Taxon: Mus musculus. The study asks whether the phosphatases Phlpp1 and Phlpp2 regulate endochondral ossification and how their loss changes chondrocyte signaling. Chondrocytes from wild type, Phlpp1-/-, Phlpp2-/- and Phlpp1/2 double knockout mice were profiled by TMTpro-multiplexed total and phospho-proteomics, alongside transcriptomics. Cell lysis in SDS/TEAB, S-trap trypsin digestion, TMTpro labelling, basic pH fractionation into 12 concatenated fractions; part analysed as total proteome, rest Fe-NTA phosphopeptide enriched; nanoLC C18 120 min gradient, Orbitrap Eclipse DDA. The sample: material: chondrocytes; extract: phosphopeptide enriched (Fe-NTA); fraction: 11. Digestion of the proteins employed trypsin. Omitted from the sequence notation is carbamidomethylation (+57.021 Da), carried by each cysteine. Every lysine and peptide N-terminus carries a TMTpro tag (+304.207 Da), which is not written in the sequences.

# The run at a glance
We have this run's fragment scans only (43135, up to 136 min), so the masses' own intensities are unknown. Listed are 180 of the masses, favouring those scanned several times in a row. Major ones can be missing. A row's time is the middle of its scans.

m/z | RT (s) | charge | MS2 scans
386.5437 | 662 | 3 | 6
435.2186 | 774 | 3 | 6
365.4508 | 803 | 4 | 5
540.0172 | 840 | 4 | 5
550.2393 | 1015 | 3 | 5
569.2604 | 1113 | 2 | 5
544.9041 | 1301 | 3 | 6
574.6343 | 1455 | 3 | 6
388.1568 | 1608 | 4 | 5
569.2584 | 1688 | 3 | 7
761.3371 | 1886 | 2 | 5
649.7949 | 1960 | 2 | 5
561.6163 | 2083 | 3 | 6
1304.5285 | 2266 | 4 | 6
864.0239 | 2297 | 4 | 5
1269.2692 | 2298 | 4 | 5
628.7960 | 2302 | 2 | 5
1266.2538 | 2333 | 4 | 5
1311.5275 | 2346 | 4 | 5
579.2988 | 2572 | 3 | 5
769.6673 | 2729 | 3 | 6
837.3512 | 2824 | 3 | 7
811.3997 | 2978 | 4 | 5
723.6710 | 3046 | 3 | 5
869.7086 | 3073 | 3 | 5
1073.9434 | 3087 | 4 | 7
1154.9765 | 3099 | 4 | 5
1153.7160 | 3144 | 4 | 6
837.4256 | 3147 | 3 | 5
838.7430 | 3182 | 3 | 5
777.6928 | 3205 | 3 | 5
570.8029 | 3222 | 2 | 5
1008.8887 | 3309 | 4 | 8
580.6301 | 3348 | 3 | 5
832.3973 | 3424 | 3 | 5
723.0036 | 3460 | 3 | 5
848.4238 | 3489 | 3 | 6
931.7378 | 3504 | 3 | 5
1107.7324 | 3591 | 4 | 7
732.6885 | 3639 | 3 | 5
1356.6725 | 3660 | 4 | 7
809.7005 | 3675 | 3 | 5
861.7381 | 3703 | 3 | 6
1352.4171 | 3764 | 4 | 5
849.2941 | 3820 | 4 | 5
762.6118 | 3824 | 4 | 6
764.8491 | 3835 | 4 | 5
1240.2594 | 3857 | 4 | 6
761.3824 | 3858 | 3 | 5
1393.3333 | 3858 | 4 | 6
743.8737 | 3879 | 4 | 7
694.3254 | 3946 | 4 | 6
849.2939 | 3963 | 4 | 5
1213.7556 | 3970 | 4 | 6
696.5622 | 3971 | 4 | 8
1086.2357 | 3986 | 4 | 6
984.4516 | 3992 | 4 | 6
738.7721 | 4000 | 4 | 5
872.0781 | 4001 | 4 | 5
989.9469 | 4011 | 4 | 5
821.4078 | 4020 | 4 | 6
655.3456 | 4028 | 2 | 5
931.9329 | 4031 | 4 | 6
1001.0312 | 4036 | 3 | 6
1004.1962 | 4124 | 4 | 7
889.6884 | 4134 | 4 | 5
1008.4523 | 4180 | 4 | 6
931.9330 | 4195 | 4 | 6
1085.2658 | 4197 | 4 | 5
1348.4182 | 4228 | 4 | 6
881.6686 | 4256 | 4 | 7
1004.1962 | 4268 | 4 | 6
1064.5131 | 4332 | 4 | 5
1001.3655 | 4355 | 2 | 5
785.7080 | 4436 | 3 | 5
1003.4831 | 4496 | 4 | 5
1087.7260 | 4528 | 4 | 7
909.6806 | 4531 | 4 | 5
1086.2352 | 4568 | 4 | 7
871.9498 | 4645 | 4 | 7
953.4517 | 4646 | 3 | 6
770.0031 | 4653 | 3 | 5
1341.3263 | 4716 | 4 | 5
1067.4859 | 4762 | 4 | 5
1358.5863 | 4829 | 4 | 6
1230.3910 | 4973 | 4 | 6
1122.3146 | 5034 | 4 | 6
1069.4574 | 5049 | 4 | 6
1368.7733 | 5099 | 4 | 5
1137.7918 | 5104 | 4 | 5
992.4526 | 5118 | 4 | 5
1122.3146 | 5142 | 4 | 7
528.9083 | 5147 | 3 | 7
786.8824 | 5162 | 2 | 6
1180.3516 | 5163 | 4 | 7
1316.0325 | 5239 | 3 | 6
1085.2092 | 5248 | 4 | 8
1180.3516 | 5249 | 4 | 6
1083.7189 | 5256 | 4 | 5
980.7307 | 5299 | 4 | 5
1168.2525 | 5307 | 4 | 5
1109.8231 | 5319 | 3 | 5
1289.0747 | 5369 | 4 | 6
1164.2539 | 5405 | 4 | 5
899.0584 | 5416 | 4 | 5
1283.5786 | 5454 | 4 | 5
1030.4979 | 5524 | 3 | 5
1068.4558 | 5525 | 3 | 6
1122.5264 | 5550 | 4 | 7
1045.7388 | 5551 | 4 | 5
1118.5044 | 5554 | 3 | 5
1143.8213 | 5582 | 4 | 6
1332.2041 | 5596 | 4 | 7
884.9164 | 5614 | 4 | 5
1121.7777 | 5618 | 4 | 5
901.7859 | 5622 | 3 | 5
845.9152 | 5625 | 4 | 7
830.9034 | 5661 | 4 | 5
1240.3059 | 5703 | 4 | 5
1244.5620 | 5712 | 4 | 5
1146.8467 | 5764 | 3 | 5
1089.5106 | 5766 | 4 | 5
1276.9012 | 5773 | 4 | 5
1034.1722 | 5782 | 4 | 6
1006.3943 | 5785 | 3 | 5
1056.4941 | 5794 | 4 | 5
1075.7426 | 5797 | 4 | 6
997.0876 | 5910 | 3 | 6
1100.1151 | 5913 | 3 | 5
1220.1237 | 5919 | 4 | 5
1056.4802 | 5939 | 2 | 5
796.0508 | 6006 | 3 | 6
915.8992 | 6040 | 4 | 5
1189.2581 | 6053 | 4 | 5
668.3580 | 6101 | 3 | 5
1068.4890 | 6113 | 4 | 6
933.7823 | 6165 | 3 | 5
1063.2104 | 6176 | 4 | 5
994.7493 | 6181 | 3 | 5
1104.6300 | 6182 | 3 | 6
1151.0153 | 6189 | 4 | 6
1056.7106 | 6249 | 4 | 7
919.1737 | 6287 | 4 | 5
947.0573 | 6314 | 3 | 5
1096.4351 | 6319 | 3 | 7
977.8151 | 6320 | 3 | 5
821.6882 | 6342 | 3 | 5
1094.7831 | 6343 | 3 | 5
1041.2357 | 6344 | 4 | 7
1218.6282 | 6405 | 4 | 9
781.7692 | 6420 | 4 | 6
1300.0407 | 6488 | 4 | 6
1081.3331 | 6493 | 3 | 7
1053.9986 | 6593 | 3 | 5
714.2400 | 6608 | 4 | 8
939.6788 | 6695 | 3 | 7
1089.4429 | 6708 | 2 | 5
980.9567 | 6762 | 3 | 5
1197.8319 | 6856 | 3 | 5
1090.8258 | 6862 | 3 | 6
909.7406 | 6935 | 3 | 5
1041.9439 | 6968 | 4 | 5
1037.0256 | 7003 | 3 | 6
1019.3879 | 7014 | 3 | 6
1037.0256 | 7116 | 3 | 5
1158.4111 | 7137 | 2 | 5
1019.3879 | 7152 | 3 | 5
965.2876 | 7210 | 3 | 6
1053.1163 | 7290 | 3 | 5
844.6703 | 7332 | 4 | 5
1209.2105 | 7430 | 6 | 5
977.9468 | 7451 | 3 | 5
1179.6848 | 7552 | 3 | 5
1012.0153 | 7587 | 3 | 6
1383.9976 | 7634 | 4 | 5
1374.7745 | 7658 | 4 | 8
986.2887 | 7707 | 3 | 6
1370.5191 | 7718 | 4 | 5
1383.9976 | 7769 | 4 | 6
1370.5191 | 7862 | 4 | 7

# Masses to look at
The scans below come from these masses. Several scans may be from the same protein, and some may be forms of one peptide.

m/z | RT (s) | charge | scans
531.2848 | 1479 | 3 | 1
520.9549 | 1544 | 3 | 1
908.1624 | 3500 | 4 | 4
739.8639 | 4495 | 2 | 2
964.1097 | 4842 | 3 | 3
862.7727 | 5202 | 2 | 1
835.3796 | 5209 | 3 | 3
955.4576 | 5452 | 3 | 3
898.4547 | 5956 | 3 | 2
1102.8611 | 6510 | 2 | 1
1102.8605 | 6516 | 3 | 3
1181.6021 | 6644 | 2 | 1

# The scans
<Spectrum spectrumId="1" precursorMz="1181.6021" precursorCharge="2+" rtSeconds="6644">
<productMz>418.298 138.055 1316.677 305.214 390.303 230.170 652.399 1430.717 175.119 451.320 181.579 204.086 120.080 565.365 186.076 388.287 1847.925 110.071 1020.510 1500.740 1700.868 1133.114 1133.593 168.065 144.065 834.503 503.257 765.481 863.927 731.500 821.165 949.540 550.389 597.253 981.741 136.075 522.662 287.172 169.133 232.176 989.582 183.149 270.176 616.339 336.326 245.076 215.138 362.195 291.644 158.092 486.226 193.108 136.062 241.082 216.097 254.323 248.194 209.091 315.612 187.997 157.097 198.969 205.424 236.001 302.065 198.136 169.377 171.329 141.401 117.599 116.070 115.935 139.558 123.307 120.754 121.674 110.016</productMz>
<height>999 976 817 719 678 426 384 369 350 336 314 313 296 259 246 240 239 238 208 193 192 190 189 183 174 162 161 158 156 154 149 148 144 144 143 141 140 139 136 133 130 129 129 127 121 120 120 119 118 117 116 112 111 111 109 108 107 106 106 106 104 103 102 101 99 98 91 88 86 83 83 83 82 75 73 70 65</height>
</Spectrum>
Explained peaks:
175.119  y1
503.257  y5
616.339  y6
1316.677  y13
418.298  b1
565.365  b2
652.399  b3
765.481  b4
1430.717  b10
158.092  y1-NH3
486.226  y5-NH3
834.503  b5-H3PO4
390.303  a1
120.080  imm F
305.214  tag ion
Suggested sequence: LFSLS(+79.97)NPSLSTTNLSGPSR [confident, 99%]
Source protein: CREB-regulated transcription coactivator 3 (Crtc3, Q91X84)

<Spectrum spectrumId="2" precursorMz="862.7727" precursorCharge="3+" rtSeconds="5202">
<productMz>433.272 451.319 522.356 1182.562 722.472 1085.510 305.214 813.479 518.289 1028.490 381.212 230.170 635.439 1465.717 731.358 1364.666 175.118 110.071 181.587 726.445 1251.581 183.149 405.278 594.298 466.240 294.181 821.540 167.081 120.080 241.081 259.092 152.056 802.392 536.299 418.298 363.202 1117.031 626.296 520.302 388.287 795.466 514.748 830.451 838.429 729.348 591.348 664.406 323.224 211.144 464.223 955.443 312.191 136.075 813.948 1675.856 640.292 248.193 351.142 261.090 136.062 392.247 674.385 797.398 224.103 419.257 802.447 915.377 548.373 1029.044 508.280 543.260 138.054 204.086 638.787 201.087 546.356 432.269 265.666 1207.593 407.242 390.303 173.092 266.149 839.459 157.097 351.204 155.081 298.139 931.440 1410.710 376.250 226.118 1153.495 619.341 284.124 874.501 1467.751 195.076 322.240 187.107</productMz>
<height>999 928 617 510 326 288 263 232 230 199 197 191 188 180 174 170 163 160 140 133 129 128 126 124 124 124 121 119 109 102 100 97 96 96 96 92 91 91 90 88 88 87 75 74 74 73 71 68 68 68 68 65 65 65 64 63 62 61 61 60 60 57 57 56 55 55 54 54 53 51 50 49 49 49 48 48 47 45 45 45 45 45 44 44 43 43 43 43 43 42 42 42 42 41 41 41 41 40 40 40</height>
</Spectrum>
Explained peaks:
175.118  y1
466.240  y4
594.298  y5
731.358  y6
802.392  y7
931.440  y8
1028.490  y9
514.748  y9++
1085.510  y10
543.260  y10++
1182.562  y11
433.272  b1
726.445  b4
813.479  b5
1251.581  y12-H3PO4
626.296  y12-H3PO4++
1364.666  y13-H3PO4
1465.717  y14-H3PO4
1675.856  y16-H3PO4
838.429  y16-H3PO4++
795.466  b5-H2O
405.278  a1
284.124  internal GPE
294.181  internal PPV
298.139  internal PEA
312.191  internal PLT
381.212  internal PPVS
591.348  internal PPVSPL
110.071  imm H
120.080  imm F
305.214  tag ion
Suggested sequence: QPPVSPLTLS(+79.97)PGPEAHQGFSR [confident, 99%]
Source protein: CREB-regulated transcription coactivator 3 (Crtc3, Q91X84)

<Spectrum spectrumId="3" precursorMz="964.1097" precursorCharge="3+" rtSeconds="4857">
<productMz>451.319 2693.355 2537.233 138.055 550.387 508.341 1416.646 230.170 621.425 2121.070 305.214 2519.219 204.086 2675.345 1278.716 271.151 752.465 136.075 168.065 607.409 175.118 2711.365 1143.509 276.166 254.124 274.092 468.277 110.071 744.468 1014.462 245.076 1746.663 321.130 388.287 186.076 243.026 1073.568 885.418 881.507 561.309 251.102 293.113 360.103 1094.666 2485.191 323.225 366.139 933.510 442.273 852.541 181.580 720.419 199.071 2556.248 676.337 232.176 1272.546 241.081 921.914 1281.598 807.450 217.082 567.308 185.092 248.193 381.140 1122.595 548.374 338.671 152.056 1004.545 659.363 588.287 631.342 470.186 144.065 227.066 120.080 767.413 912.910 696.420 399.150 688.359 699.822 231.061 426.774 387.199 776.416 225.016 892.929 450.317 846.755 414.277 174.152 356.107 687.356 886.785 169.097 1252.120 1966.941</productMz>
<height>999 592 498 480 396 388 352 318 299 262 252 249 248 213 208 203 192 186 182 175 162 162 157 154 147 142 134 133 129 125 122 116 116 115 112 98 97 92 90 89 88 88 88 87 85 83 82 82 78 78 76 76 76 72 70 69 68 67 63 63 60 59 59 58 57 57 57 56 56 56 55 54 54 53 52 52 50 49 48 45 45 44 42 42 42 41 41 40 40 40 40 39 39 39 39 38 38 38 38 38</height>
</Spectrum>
Explained peaks:
175.118  y1
276.166  y2
561.309  y4
676.337  y5
338.671  y5++
852.541  b2
426.774  b2++
1094.666  b4
631.342  b5++
387.199  y3-H2O
1416.646  y12-H3PO4
1278.716  b6-H3PO4
305.214  tag ion
Suggested sequence: KDELS(+79.97)DWS(+79.97)LAGEDDRETR [fairly confident, 90%]
Source protein: RNA-binding protein FXR1 (Fxr1, Q61584)

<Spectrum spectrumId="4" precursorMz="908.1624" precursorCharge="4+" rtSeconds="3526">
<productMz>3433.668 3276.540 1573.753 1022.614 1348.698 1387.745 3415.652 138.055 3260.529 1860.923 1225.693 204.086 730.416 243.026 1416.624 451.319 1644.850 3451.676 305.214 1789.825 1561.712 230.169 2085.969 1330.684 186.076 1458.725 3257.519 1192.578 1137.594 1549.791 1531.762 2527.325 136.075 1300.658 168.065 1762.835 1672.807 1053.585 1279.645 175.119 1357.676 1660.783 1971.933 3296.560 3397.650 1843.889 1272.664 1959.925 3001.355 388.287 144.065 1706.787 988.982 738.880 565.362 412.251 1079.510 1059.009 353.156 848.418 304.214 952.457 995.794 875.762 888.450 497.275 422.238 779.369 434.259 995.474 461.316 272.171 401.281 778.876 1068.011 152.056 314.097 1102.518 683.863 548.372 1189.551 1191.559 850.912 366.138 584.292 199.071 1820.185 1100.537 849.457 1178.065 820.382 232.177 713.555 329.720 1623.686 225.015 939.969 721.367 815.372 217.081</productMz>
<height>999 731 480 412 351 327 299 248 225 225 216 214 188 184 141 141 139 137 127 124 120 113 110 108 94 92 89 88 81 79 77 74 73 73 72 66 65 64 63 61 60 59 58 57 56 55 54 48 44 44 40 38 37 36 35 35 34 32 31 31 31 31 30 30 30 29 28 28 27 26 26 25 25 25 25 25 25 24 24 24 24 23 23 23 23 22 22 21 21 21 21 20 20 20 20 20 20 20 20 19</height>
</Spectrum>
Explained peaks:
451.319  y1
304.214  y2++
412.251  y4++
1053.585  y6
683.863  y9++
461.316  b1
497.275  b6++
1137.594  b8
1300.658  b9
1357.676  b10
1458.725  b11
1573.753  b12
1348.698  y9-H2O
815.372  y11-H2O++
1272.664  a9
136.075  imm Y
305.214  tag ion
Suggested sequence: RGPNYTSGYGTN(+0.98)S(+79.97)ELS(+79.97)NPSETESERK [leaning, 80%]
Source protein: RNA-binding protein FXR1 (Fxr1, Q61584), if the peptide is right

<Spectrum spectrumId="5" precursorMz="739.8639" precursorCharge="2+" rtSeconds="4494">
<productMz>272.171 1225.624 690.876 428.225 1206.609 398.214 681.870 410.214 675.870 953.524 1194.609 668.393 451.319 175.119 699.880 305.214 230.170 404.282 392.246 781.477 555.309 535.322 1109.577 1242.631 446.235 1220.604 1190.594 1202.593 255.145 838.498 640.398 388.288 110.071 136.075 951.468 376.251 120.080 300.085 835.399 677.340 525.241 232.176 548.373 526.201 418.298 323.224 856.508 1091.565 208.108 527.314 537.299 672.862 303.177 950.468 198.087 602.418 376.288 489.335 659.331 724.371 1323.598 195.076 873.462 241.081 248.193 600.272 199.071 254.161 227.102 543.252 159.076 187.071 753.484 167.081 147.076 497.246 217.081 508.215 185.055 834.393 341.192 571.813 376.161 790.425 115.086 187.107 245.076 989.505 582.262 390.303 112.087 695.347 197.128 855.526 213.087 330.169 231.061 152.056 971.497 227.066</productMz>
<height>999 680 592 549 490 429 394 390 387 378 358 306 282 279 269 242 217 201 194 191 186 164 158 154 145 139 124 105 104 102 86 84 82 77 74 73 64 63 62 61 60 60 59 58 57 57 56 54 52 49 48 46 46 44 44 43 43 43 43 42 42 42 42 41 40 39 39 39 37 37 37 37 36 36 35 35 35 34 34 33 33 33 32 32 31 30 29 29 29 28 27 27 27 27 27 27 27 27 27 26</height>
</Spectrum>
Explained peaks: none made
Suggested sequence: no reliable match

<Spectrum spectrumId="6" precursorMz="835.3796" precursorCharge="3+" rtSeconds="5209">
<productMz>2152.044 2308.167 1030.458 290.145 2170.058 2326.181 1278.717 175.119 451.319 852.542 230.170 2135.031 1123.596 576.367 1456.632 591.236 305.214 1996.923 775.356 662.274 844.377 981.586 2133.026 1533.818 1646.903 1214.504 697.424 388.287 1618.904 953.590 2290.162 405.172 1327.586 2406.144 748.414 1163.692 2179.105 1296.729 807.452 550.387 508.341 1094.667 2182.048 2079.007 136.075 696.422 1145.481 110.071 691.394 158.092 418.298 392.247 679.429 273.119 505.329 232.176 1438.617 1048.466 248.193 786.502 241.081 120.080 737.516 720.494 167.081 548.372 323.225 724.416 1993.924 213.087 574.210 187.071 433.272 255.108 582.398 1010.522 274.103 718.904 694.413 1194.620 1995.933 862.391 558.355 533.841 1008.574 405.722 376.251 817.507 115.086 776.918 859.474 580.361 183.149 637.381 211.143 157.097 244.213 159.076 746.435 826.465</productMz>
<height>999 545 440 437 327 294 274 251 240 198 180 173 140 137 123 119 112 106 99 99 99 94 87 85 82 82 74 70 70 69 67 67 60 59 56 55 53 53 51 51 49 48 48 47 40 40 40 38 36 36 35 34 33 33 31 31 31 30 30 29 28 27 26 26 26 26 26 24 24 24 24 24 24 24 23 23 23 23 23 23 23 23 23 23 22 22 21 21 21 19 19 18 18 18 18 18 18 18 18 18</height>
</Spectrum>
Against scan 3, the neutral mass is about 386.19 Da lighter. Recurring here: scan 3's b2, b4 and y1. Moved by the same mass: scan 3's y5 to 290.145 (y2 here).
Explained peaks:
175.119  y1
290.145  y2
405.172  y3
591.236  y5
662.274  y6
775.356  y7
737.516  b1
852.542  b2
981.586  b3
1094.667  b4
158.092  y1-NH3
273.119  y2-NH3
574.210  y5-NH3
844.377  y8-H3PO4
1030.458  y9-H3PO4
1145.481  y10-H3PO4
1163.692  b5-H3PO4
1278.717  b6-H3PO4
953.590  a3
305.214  tag ion
Suggested sequence: KDELS(+79.97)DWS(+79.97)LAGEDDR [confident, 99%]
Source protein: RNA-binding protein FXR1 (Fxr1, Q61584)

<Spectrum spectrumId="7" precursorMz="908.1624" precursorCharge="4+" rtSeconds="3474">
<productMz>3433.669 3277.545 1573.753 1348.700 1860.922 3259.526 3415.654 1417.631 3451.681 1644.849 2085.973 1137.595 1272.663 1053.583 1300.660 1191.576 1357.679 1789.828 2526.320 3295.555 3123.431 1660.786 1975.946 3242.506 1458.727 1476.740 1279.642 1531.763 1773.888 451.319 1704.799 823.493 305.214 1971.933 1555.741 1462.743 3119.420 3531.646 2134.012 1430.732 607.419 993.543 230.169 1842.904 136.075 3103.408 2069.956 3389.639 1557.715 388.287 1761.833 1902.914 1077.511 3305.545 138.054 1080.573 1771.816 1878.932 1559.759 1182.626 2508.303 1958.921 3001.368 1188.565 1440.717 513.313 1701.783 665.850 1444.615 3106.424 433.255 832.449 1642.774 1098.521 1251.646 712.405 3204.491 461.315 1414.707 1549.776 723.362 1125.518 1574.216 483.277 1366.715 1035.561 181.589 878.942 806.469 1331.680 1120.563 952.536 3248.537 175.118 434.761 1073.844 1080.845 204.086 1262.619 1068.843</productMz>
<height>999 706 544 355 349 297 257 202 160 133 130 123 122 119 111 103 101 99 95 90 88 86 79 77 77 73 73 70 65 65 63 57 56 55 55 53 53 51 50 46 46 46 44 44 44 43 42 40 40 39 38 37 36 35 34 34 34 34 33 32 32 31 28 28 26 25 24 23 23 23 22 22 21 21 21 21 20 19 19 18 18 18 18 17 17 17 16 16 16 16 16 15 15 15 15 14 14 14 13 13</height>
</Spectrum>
Explained peaks:
451.319  y1
607.419  y2
823.493  y4
952.536  y5
1053.583  y6
1182.626  y7
1366.715  y9
461.315  b1
993.543  b6
1080.573  b7
1137.595  b8
1300.660  b9
1357.679  b10
1458.727  b11
1573.753  b12
806.469  y4-NH3
1251.646  y8-H2O
1348.700  y9-H2O
1462.743  y10-H2O
1549.776  y11-H3PO4
712.405  b4-NH3
1120.563  b8-NH3
1440.717  b11-H2O
1555.741  b12-H2O
1642.774  b13-H3PO4
1771.816  b14-H3PO4
1272.663  a9
1430.732  a11
136.075  imm Y
305.214  tag ion
Suggested sequence: RGPNYTSGYGTN(+0.98)S(+79.97)ELS(+79.97)NPSETESERK [fairly confident, 90%]
Source protein: RNA-binding protein FXR1 (Fxr1, Q61584)

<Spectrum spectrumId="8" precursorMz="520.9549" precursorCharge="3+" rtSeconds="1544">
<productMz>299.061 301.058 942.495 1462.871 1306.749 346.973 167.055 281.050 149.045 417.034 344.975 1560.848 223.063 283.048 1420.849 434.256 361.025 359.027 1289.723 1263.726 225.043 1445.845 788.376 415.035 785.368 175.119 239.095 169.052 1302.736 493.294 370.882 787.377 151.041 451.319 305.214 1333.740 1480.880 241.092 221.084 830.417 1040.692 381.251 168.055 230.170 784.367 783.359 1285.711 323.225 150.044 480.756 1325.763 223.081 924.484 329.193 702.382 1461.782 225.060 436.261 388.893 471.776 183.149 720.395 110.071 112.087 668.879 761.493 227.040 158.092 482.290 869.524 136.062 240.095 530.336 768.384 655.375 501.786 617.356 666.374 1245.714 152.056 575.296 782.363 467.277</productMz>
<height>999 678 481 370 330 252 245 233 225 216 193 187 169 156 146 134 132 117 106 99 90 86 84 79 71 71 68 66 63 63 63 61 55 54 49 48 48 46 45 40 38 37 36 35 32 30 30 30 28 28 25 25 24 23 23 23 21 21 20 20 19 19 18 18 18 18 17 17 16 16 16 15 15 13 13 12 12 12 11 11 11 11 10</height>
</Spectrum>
Explained peaks:
175.119  y1
329.193  y3
761.493  y4
381.251  y4++
467.277  y6++
158.092  y1-NH3
501.786  y7-H3PO4++
530.336  b2-H3PO4
702.382  b4-H3PO4
1560.848  p
112.087  imm R-NH3
305.214  tag ion
Suggested sequence: RS(+79.97)GDKPGR [fairly confident, 90%]
Source protein: CREB-regulated transcription coactivator 3 (Crtc3, Q91X84)

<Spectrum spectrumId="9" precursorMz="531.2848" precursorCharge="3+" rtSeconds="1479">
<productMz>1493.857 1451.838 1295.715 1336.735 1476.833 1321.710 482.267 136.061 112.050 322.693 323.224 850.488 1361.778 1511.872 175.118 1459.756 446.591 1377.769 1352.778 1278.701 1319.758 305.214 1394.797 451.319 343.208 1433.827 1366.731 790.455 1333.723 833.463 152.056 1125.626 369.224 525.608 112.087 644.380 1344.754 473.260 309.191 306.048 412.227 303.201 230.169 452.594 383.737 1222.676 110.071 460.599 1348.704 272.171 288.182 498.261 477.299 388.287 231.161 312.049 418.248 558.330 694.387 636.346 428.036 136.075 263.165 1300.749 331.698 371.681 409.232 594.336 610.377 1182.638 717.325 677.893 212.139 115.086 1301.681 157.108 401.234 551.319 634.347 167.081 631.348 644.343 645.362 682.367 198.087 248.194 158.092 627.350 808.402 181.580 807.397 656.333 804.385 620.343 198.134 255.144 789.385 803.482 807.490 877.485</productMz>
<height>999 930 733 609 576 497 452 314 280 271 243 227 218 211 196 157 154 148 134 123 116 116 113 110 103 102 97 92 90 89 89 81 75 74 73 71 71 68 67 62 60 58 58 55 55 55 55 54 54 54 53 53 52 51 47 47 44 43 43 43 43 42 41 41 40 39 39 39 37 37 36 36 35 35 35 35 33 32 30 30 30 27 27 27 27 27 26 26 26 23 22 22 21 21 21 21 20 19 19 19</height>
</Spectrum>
Explained peaks:
175.118  y1
272.171  y2
369.224  y3
263.165  y4++
850.488  y7
231.161  b1++
288.182  b2++
371.681  b3++
157.108  y1-H2O
158.092  y1-NH3
255.144  y2-NH3
833.463  y7-NH3
558.330  b2-NH3
644.380  b3-H3PO4
322.693  b3-H3PO4++
1319.758  b9-H3PO4
525.608  p-NH3+++
112.087  imm R-NH3
305.214  tag ion
Suggested sequence: RNS(+79.97)PVERPPR [fairly confident, 90%]
Source protein: Ubiquitin carboxyl-terminal hydrolase 19 (Usp19, A0A991ELD7)

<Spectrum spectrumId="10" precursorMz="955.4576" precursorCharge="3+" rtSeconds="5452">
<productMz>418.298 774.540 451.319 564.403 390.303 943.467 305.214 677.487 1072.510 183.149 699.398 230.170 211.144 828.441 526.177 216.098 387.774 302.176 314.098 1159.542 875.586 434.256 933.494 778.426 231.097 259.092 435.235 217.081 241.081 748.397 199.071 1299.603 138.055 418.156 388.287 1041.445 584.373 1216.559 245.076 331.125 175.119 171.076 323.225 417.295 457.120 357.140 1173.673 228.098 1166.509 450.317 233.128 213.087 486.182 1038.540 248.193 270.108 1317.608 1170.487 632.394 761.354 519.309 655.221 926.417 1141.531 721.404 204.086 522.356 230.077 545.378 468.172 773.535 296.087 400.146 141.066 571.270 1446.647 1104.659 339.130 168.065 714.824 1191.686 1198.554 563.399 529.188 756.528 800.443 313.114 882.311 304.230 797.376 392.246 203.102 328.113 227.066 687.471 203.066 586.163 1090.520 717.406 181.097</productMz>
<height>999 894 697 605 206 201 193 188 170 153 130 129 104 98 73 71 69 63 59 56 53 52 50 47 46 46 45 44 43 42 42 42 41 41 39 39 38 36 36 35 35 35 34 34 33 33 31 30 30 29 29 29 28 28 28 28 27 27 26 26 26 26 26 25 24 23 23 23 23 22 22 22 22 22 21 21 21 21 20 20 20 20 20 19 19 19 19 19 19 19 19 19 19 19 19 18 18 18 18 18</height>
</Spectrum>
Explained peaks:
451.319  y1
564.403  y2
677.487  y3
774.540  y4
387.774  y4++
875.586  y5
1104.659  y7
1191.686  y8
418.298  b1
797.376  b4
926.417  b5
1041.445  b6
1170.487  b7
756.528  y4-H2O
1173.673  y8-H2O
1166.509  y18-H2O++
584.373  b3-H3PO4
699.398  b4-H3PO4
828.441  b5-H3PO4
943.467  b6-H3PO4
1072.510  b7-H3PO4
1159.542  b8-H3PO4
1216.559  b9-H3PO4
1317.608  b10-H3PO4
1446.647  b11-H3PO4
390.303  a1
183.149  internal PL-CO
199.071  internal ES-H2O
203.066  internal SD
203.102  internal TE-CO
211.144  internal PL
213.087  internal TE-H2O
216.098  internal NT
217.081  internal ES
227.066  internal DE-H2O
230.077  internal DN
231.097  internal TE
241.081  internal EE-H2O
245.076  internal DE
259.092  internal EE
313.114  internal DNT-H2O
331.125  internal DNT
418.156  internal SDNT
305.214  tag ion
Suggested sequence: LPS(+79.97)DEDESGTEESDNTPLLK [confident, 99%]
Source protein: Kinase D-interacting substrate of 220 kDa (Kidins220, E9Q9B7)

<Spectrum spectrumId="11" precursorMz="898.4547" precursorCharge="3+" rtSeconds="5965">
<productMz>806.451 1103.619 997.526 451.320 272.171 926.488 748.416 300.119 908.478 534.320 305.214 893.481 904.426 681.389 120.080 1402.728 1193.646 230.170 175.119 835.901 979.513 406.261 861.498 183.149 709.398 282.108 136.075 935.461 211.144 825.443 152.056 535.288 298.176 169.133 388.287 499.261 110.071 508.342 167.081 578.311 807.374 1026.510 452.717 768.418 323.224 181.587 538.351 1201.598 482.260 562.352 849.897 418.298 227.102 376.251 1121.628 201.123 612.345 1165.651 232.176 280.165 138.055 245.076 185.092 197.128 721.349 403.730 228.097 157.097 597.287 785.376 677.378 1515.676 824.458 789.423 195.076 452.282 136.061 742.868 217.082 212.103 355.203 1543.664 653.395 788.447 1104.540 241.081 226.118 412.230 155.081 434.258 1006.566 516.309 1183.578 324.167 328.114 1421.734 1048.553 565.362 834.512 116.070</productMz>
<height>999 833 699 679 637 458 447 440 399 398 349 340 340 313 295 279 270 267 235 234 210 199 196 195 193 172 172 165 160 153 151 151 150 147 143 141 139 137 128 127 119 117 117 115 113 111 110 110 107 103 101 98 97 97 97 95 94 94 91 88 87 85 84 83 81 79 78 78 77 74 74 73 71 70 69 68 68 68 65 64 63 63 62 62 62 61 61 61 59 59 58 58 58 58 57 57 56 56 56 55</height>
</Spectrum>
Explained peaks:
175.119  y1
272.171  y2
807.374  y7
904.426  y8
452.717  y8++
1104.540  y10
1201.598  y11
406.261  b1
534.320  b2
681.389  b3
768.418  b4
825.443  b5
926.488  b6
997.526  b7
1193.646  b9
412.230  y4-H3PO4
499.261  y5-H3PO4
612.345  y6-H3PO4
709.398  y7-H3PO4
355.203  y7-H3PO4++
806.451  y8-H3PO4
403.730  y8-H3PO4++
893.481  y9-H3PO4
1006.566  y10-H3PO4
1103.619  y11-H3PO4
1183.578  y11-H2O
1402.728  y14-H3PO4
516.309  b2-H2O
908.478  b6-H2O
979.513  b7-H2O
653.395  a3
1165.651  a9
157.097  internal PS-CO
167.081  internal PS-H2O
169.133  internal PV-CO
183.149  internal PL-CO
185.092  internal PS
197.128  internal PV
201.123  internal LS
211.144  internal PL
280.165  internal PLS-H2O
282.108  internal PSD-H2O
298.176  internal PLS
300.119  internal PSD
597.287  internal PSDPLS
120.080  imm F
305.214  tag ion
Suggested sequence: TQFSGTAPVPSDPLSPPLSAS(+79.97)PR [fairly confident, 95%]
Source protein: Neuronal PAS domain-containing protein 3 (Npas3, Q9QZQ0)

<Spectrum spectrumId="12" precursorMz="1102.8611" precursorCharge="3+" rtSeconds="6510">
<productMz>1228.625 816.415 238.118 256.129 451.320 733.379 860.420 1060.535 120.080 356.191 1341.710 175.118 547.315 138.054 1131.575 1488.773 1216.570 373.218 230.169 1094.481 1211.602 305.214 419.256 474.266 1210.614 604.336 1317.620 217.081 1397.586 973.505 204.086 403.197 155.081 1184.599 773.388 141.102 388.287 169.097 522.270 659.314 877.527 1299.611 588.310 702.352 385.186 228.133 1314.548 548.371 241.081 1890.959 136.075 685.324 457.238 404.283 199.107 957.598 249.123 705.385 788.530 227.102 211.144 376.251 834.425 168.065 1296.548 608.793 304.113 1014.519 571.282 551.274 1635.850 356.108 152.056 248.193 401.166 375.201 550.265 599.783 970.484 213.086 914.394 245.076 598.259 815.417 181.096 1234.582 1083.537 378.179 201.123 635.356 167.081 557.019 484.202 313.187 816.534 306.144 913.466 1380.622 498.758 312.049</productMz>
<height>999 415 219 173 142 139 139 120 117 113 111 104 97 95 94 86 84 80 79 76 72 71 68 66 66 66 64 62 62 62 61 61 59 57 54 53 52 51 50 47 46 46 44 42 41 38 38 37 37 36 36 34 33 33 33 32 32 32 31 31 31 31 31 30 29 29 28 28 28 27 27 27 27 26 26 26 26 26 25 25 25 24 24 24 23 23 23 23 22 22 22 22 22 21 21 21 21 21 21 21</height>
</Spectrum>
Explained peaks:
175.118  y1
373.218  y3
474.266  y4
588.310  y5
702.352  y6
773.388  y7
860.420  y8
973.505  y9
1060.535  y10
1131.575  y11
1228.625  y12
1341.710  y13
1488.773  y14
1635.850  y15
1890.959  y18
419.256  b1
547.315  b2
604.336  b3
733.379  b4
914.394  b5
1314.548  b9
356.191  y3-NH3
457.238  y4-NH3
571.282  y5-NH3
685.324  y6-NH3
1210.614  y12-H2O
1211.602  y12-NH3
816.415  b5-H3PO4
913.466  b6-H3PO4
1014.519  b7-H3PO4
1094.481  b7-H2O
1216.570  b9-H3PO4
1296.548  b9-H2O
1317.620  b10-H3PO4
1397.586  b10-H2O
705.385  a4
141.102  internal PA-CO
155.081  internal PG
169.097  internal PA
181.096  internal PT-H2O
199.107  internal PT
201.123  internal SL
211.144  internal LP
217.081  internal DT
238.118  internal TPG-H2O
249.123  internal TF
256.129  internal TPG
304.113  internal TSD
306.144  internal GTF
401.166  internal PTSD
403.197  internal PGTF
550.265  internal PGTFF
120.080  imm F
305.214  tag ion
Suggested sequence: NQGET(+79.97)PTSDTPGTFFLPASLSANNTPTR picked at isotope +1 [fairly confident, 90%]
Source protein: Cell division cycle protein 23 homolog (Cdc23, Q8BGZ4)

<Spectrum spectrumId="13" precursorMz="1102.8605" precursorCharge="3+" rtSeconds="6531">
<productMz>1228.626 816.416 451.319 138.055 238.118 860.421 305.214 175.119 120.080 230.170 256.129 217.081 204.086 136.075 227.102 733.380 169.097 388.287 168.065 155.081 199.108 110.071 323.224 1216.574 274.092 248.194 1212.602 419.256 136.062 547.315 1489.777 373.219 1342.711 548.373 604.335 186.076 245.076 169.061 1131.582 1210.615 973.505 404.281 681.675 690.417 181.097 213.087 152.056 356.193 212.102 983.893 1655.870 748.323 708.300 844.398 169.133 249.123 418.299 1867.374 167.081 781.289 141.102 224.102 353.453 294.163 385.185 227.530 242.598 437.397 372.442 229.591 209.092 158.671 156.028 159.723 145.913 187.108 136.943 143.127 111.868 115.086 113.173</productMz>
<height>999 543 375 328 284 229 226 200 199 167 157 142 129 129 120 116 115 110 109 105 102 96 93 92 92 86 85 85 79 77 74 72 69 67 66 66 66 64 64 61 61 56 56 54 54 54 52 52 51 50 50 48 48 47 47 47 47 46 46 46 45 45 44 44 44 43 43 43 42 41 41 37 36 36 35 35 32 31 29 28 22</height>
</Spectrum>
Explained peaks:
175.119  y1
373.219  y3
860.421  y8
973.505  y9
1131.582  y11
1228.626  y12
419.256  b1
547.315  b2
604.335  b3
733.380  b4
356.193  y3-NH3
1210.615  y12-H2O
816.416  b5-H3PO4
1216.574  b9-H3PO4
238.118  internal TPG-H2O
256.129  internal TPG
120.080  imm F
305.214  tag ion
Suggested sequence: NQGET(+79.97)PTSDTPGTFFLPASLSANNTPTR picked at isotope +1 [fairly confident, 85%]
Source protein: Cell division cycle protein 23 homolog (Cdc23, Q8BGZ4)

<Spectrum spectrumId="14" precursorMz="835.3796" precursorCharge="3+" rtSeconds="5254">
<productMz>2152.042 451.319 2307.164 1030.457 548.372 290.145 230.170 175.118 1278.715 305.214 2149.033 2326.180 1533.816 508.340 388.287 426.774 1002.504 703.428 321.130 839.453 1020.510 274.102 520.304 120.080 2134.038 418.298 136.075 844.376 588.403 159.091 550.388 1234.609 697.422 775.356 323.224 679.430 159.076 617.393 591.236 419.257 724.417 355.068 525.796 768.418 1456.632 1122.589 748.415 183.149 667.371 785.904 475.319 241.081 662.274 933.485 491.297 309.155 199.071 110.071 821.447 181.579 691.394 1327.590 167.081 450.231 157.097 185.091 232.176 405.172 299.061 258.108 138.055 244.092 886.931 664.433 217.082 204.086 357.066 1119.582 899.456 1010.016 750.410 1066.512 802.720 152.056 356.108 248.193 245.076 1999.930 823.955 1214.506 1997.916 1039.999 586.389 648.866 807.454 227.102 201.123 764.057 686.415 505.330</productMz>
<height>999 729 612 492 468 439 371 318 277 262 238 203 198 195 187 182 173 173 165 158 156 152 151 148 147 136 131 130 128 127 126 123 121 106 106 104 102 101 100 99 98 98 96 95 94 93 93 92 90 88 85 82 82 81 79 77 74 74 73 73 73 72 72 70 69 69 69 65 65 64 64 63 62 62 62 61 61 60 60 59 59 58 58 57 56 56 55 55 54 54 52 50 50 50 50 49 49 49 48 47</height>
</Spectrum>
Same precursor as scan 6. The peaks in common include scan 6's y1, y2, y3, y5, y6 and y7.
Explained peaks:
175.118  y1
290.145  y2
405.172  y3
591.236  y5
662.274  y6
775.356  y7
426.774  b2++
491.297  b3++
844.376  y8-H3PO4
1030.457  y9-H3PO4
1278.715  b6-H3PO4
802.720  p-H3PO4+++
159.091  imm W
305.214  tag ion
Suggested sequence: KDELS(+79.97)DWS(+79.97)LAGEDDR [confident, 99%]
Source protein: RNA-binding protein FXR1 (Fxr1, Q61584)

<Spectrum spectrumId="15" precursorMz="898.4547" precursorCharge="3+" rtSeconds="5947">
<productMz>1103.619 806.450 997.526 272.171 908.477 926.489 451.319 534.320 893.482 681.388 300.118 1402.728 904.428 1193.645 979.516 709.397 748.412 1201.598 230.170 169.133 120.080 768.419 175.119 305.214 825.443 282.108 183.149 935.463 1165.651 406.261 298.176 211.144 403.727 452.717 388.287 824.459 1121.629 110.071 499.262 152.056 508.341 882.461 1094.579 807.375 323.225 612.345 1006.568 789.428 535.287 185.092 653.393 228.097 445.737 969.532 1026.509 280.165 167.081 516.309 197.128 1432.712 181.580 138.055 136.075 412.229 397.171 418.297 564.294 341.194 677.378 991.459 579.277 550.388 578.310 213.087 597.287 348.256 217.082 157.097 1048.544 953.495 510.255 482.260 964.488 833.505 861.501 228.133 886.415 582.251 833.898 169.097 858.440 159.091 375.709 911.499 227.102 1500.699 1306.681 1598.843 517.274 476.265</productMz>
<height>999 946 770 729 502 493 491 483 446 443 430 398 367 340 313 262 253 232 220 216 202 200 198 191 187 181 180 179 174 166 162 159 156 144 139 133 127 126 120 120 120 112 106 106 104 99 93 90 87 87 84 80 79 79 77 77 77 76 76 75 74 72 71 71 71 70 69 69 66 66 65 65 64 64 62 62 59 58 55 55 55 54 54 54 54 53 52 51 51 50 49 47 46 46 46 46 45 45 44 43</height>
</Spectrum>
The same precursor as scan 11 and at about the same time. The peaks in common include scan 11's b7, b9, y1, y2, y7, y8, y8++ and y11.
Explained peaks:
175.119  y1
272.171  y2
807.375  y7
904.428  y8
452.717  y8++
991.459  y9
1201.598  y11
1500.699  y14
406.261  b1
534.320  b2
681.388  b3
768.419  b4
825.443  b5
926.489  b6
997.526  b7
1094.579  b8
1193.645  b9
341.194  y3-H3PO4
412.229  y4-H3PO4
499.262  y5-H3PO4
612.345  y6-H3PO4
709.397  y7-H3PO4
806.450  y8-H3PO4
886.415  y8-H2O
403.727  y8-H3PO4++
893.482  y9-H3PO4
1006.568  y10-H3PO4
1103.619  y11-H3PO4
1402.728  y14-H3PO4
1598.843  y16-H3PO4
516.309  b2-H2O
908.477  b6-H2O
979.516  b7-H2O
653.393  a3
969.532  a7
1165.651  a9
157.097  internal PS-CO
167.081  internal PS-H2O
169.097  internal AP
169.133  internal PV-CO
183.149  internal PL-CO
185.092  internal PS
197.128  internal PV
211.144  internal PL
213.087  internal DP
280.165  internal PLS-H2O
282.108  internal PSD-H2O
298.176  internal PLS
300.118  internal PSD
397.171  internal PSDP
510.255  internal PSDPL
597.287  internal PSDPLS
120.080  imm F
305.214  tag ion
Suggested sequence: TQFSGTAPVPSDPLSPPLSAS(+79.97)PR [fairly confident, 95%]
Source protein: Neuronal PAS domain-containing protein 3 (Npas3, Q9QZQ0)

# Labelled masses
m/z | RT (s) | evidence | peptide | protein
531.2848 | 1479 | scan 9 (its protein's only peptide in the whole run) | RNS(+79.97)PVERPPR | Usp19 (rests on one peptide)
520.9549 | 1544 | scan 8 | RS(+79.97)GDKPGR | Crtc3
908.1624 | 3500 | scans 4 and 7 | RGPNYTSGYGTN(+0.98)S(+79.97)ELS(+79.97)NPSETESERK | Fxr1
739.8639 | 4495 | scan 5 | no label | -
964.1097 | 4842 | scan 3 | KDELS(+79.97)DWS(+79.97)LAGEDDRETR | Fxr1
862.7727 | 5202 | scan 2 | QPPVSPLTLS(+79.97)PGPEAHQGFSR | Crtc3
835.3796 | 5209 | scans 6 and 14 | KDELS(+79.97)DWS(+79.97)LAGEDDR | Fxr1
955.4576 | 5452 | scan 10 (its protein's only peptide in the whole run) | LPS(+79.97)DEDESGTEESDNTPLLK | Kidins220 (rests on one peptide)
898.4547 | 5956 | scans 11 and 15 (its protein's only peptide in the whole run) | TQFSGTAPVPSDPLSPPLSAS(+79.97)PR | Npas3 (rests on one peptide)
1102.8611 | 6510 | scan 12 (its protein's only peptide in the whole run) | NQGET(+79.97)PTSDTPGTFFLPASLSANNTPTR picked at isotope +1 | Cdc23 (rests on one peptide)
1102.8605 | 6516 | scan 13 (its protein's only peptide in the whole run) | NQGET(+79.97)PTSDTPGTFFLPASLSANNTPTR picked at isotope +1 | Cdc23 (rests on one peptide)
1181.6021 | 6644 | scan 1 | LFSLS(+79.97)NPSLSTTNLSGPSR | Crtc3

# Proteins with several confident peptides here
- Scans 1, 2 and 8: 3 peptides of CREB-regulated transcription coactivator 3 (Crtc3, Q91X84). These scans cover residues 109-116, 366-384 and 387-407 of its 619 residues.
- Scans 3, 6, 7 and 14: 3 peptides of RNA-binding protein FXR1 (Fxr1, Q61584). These scans cover residues 420-462 of its 677 residues. Scan 4 may belong here too.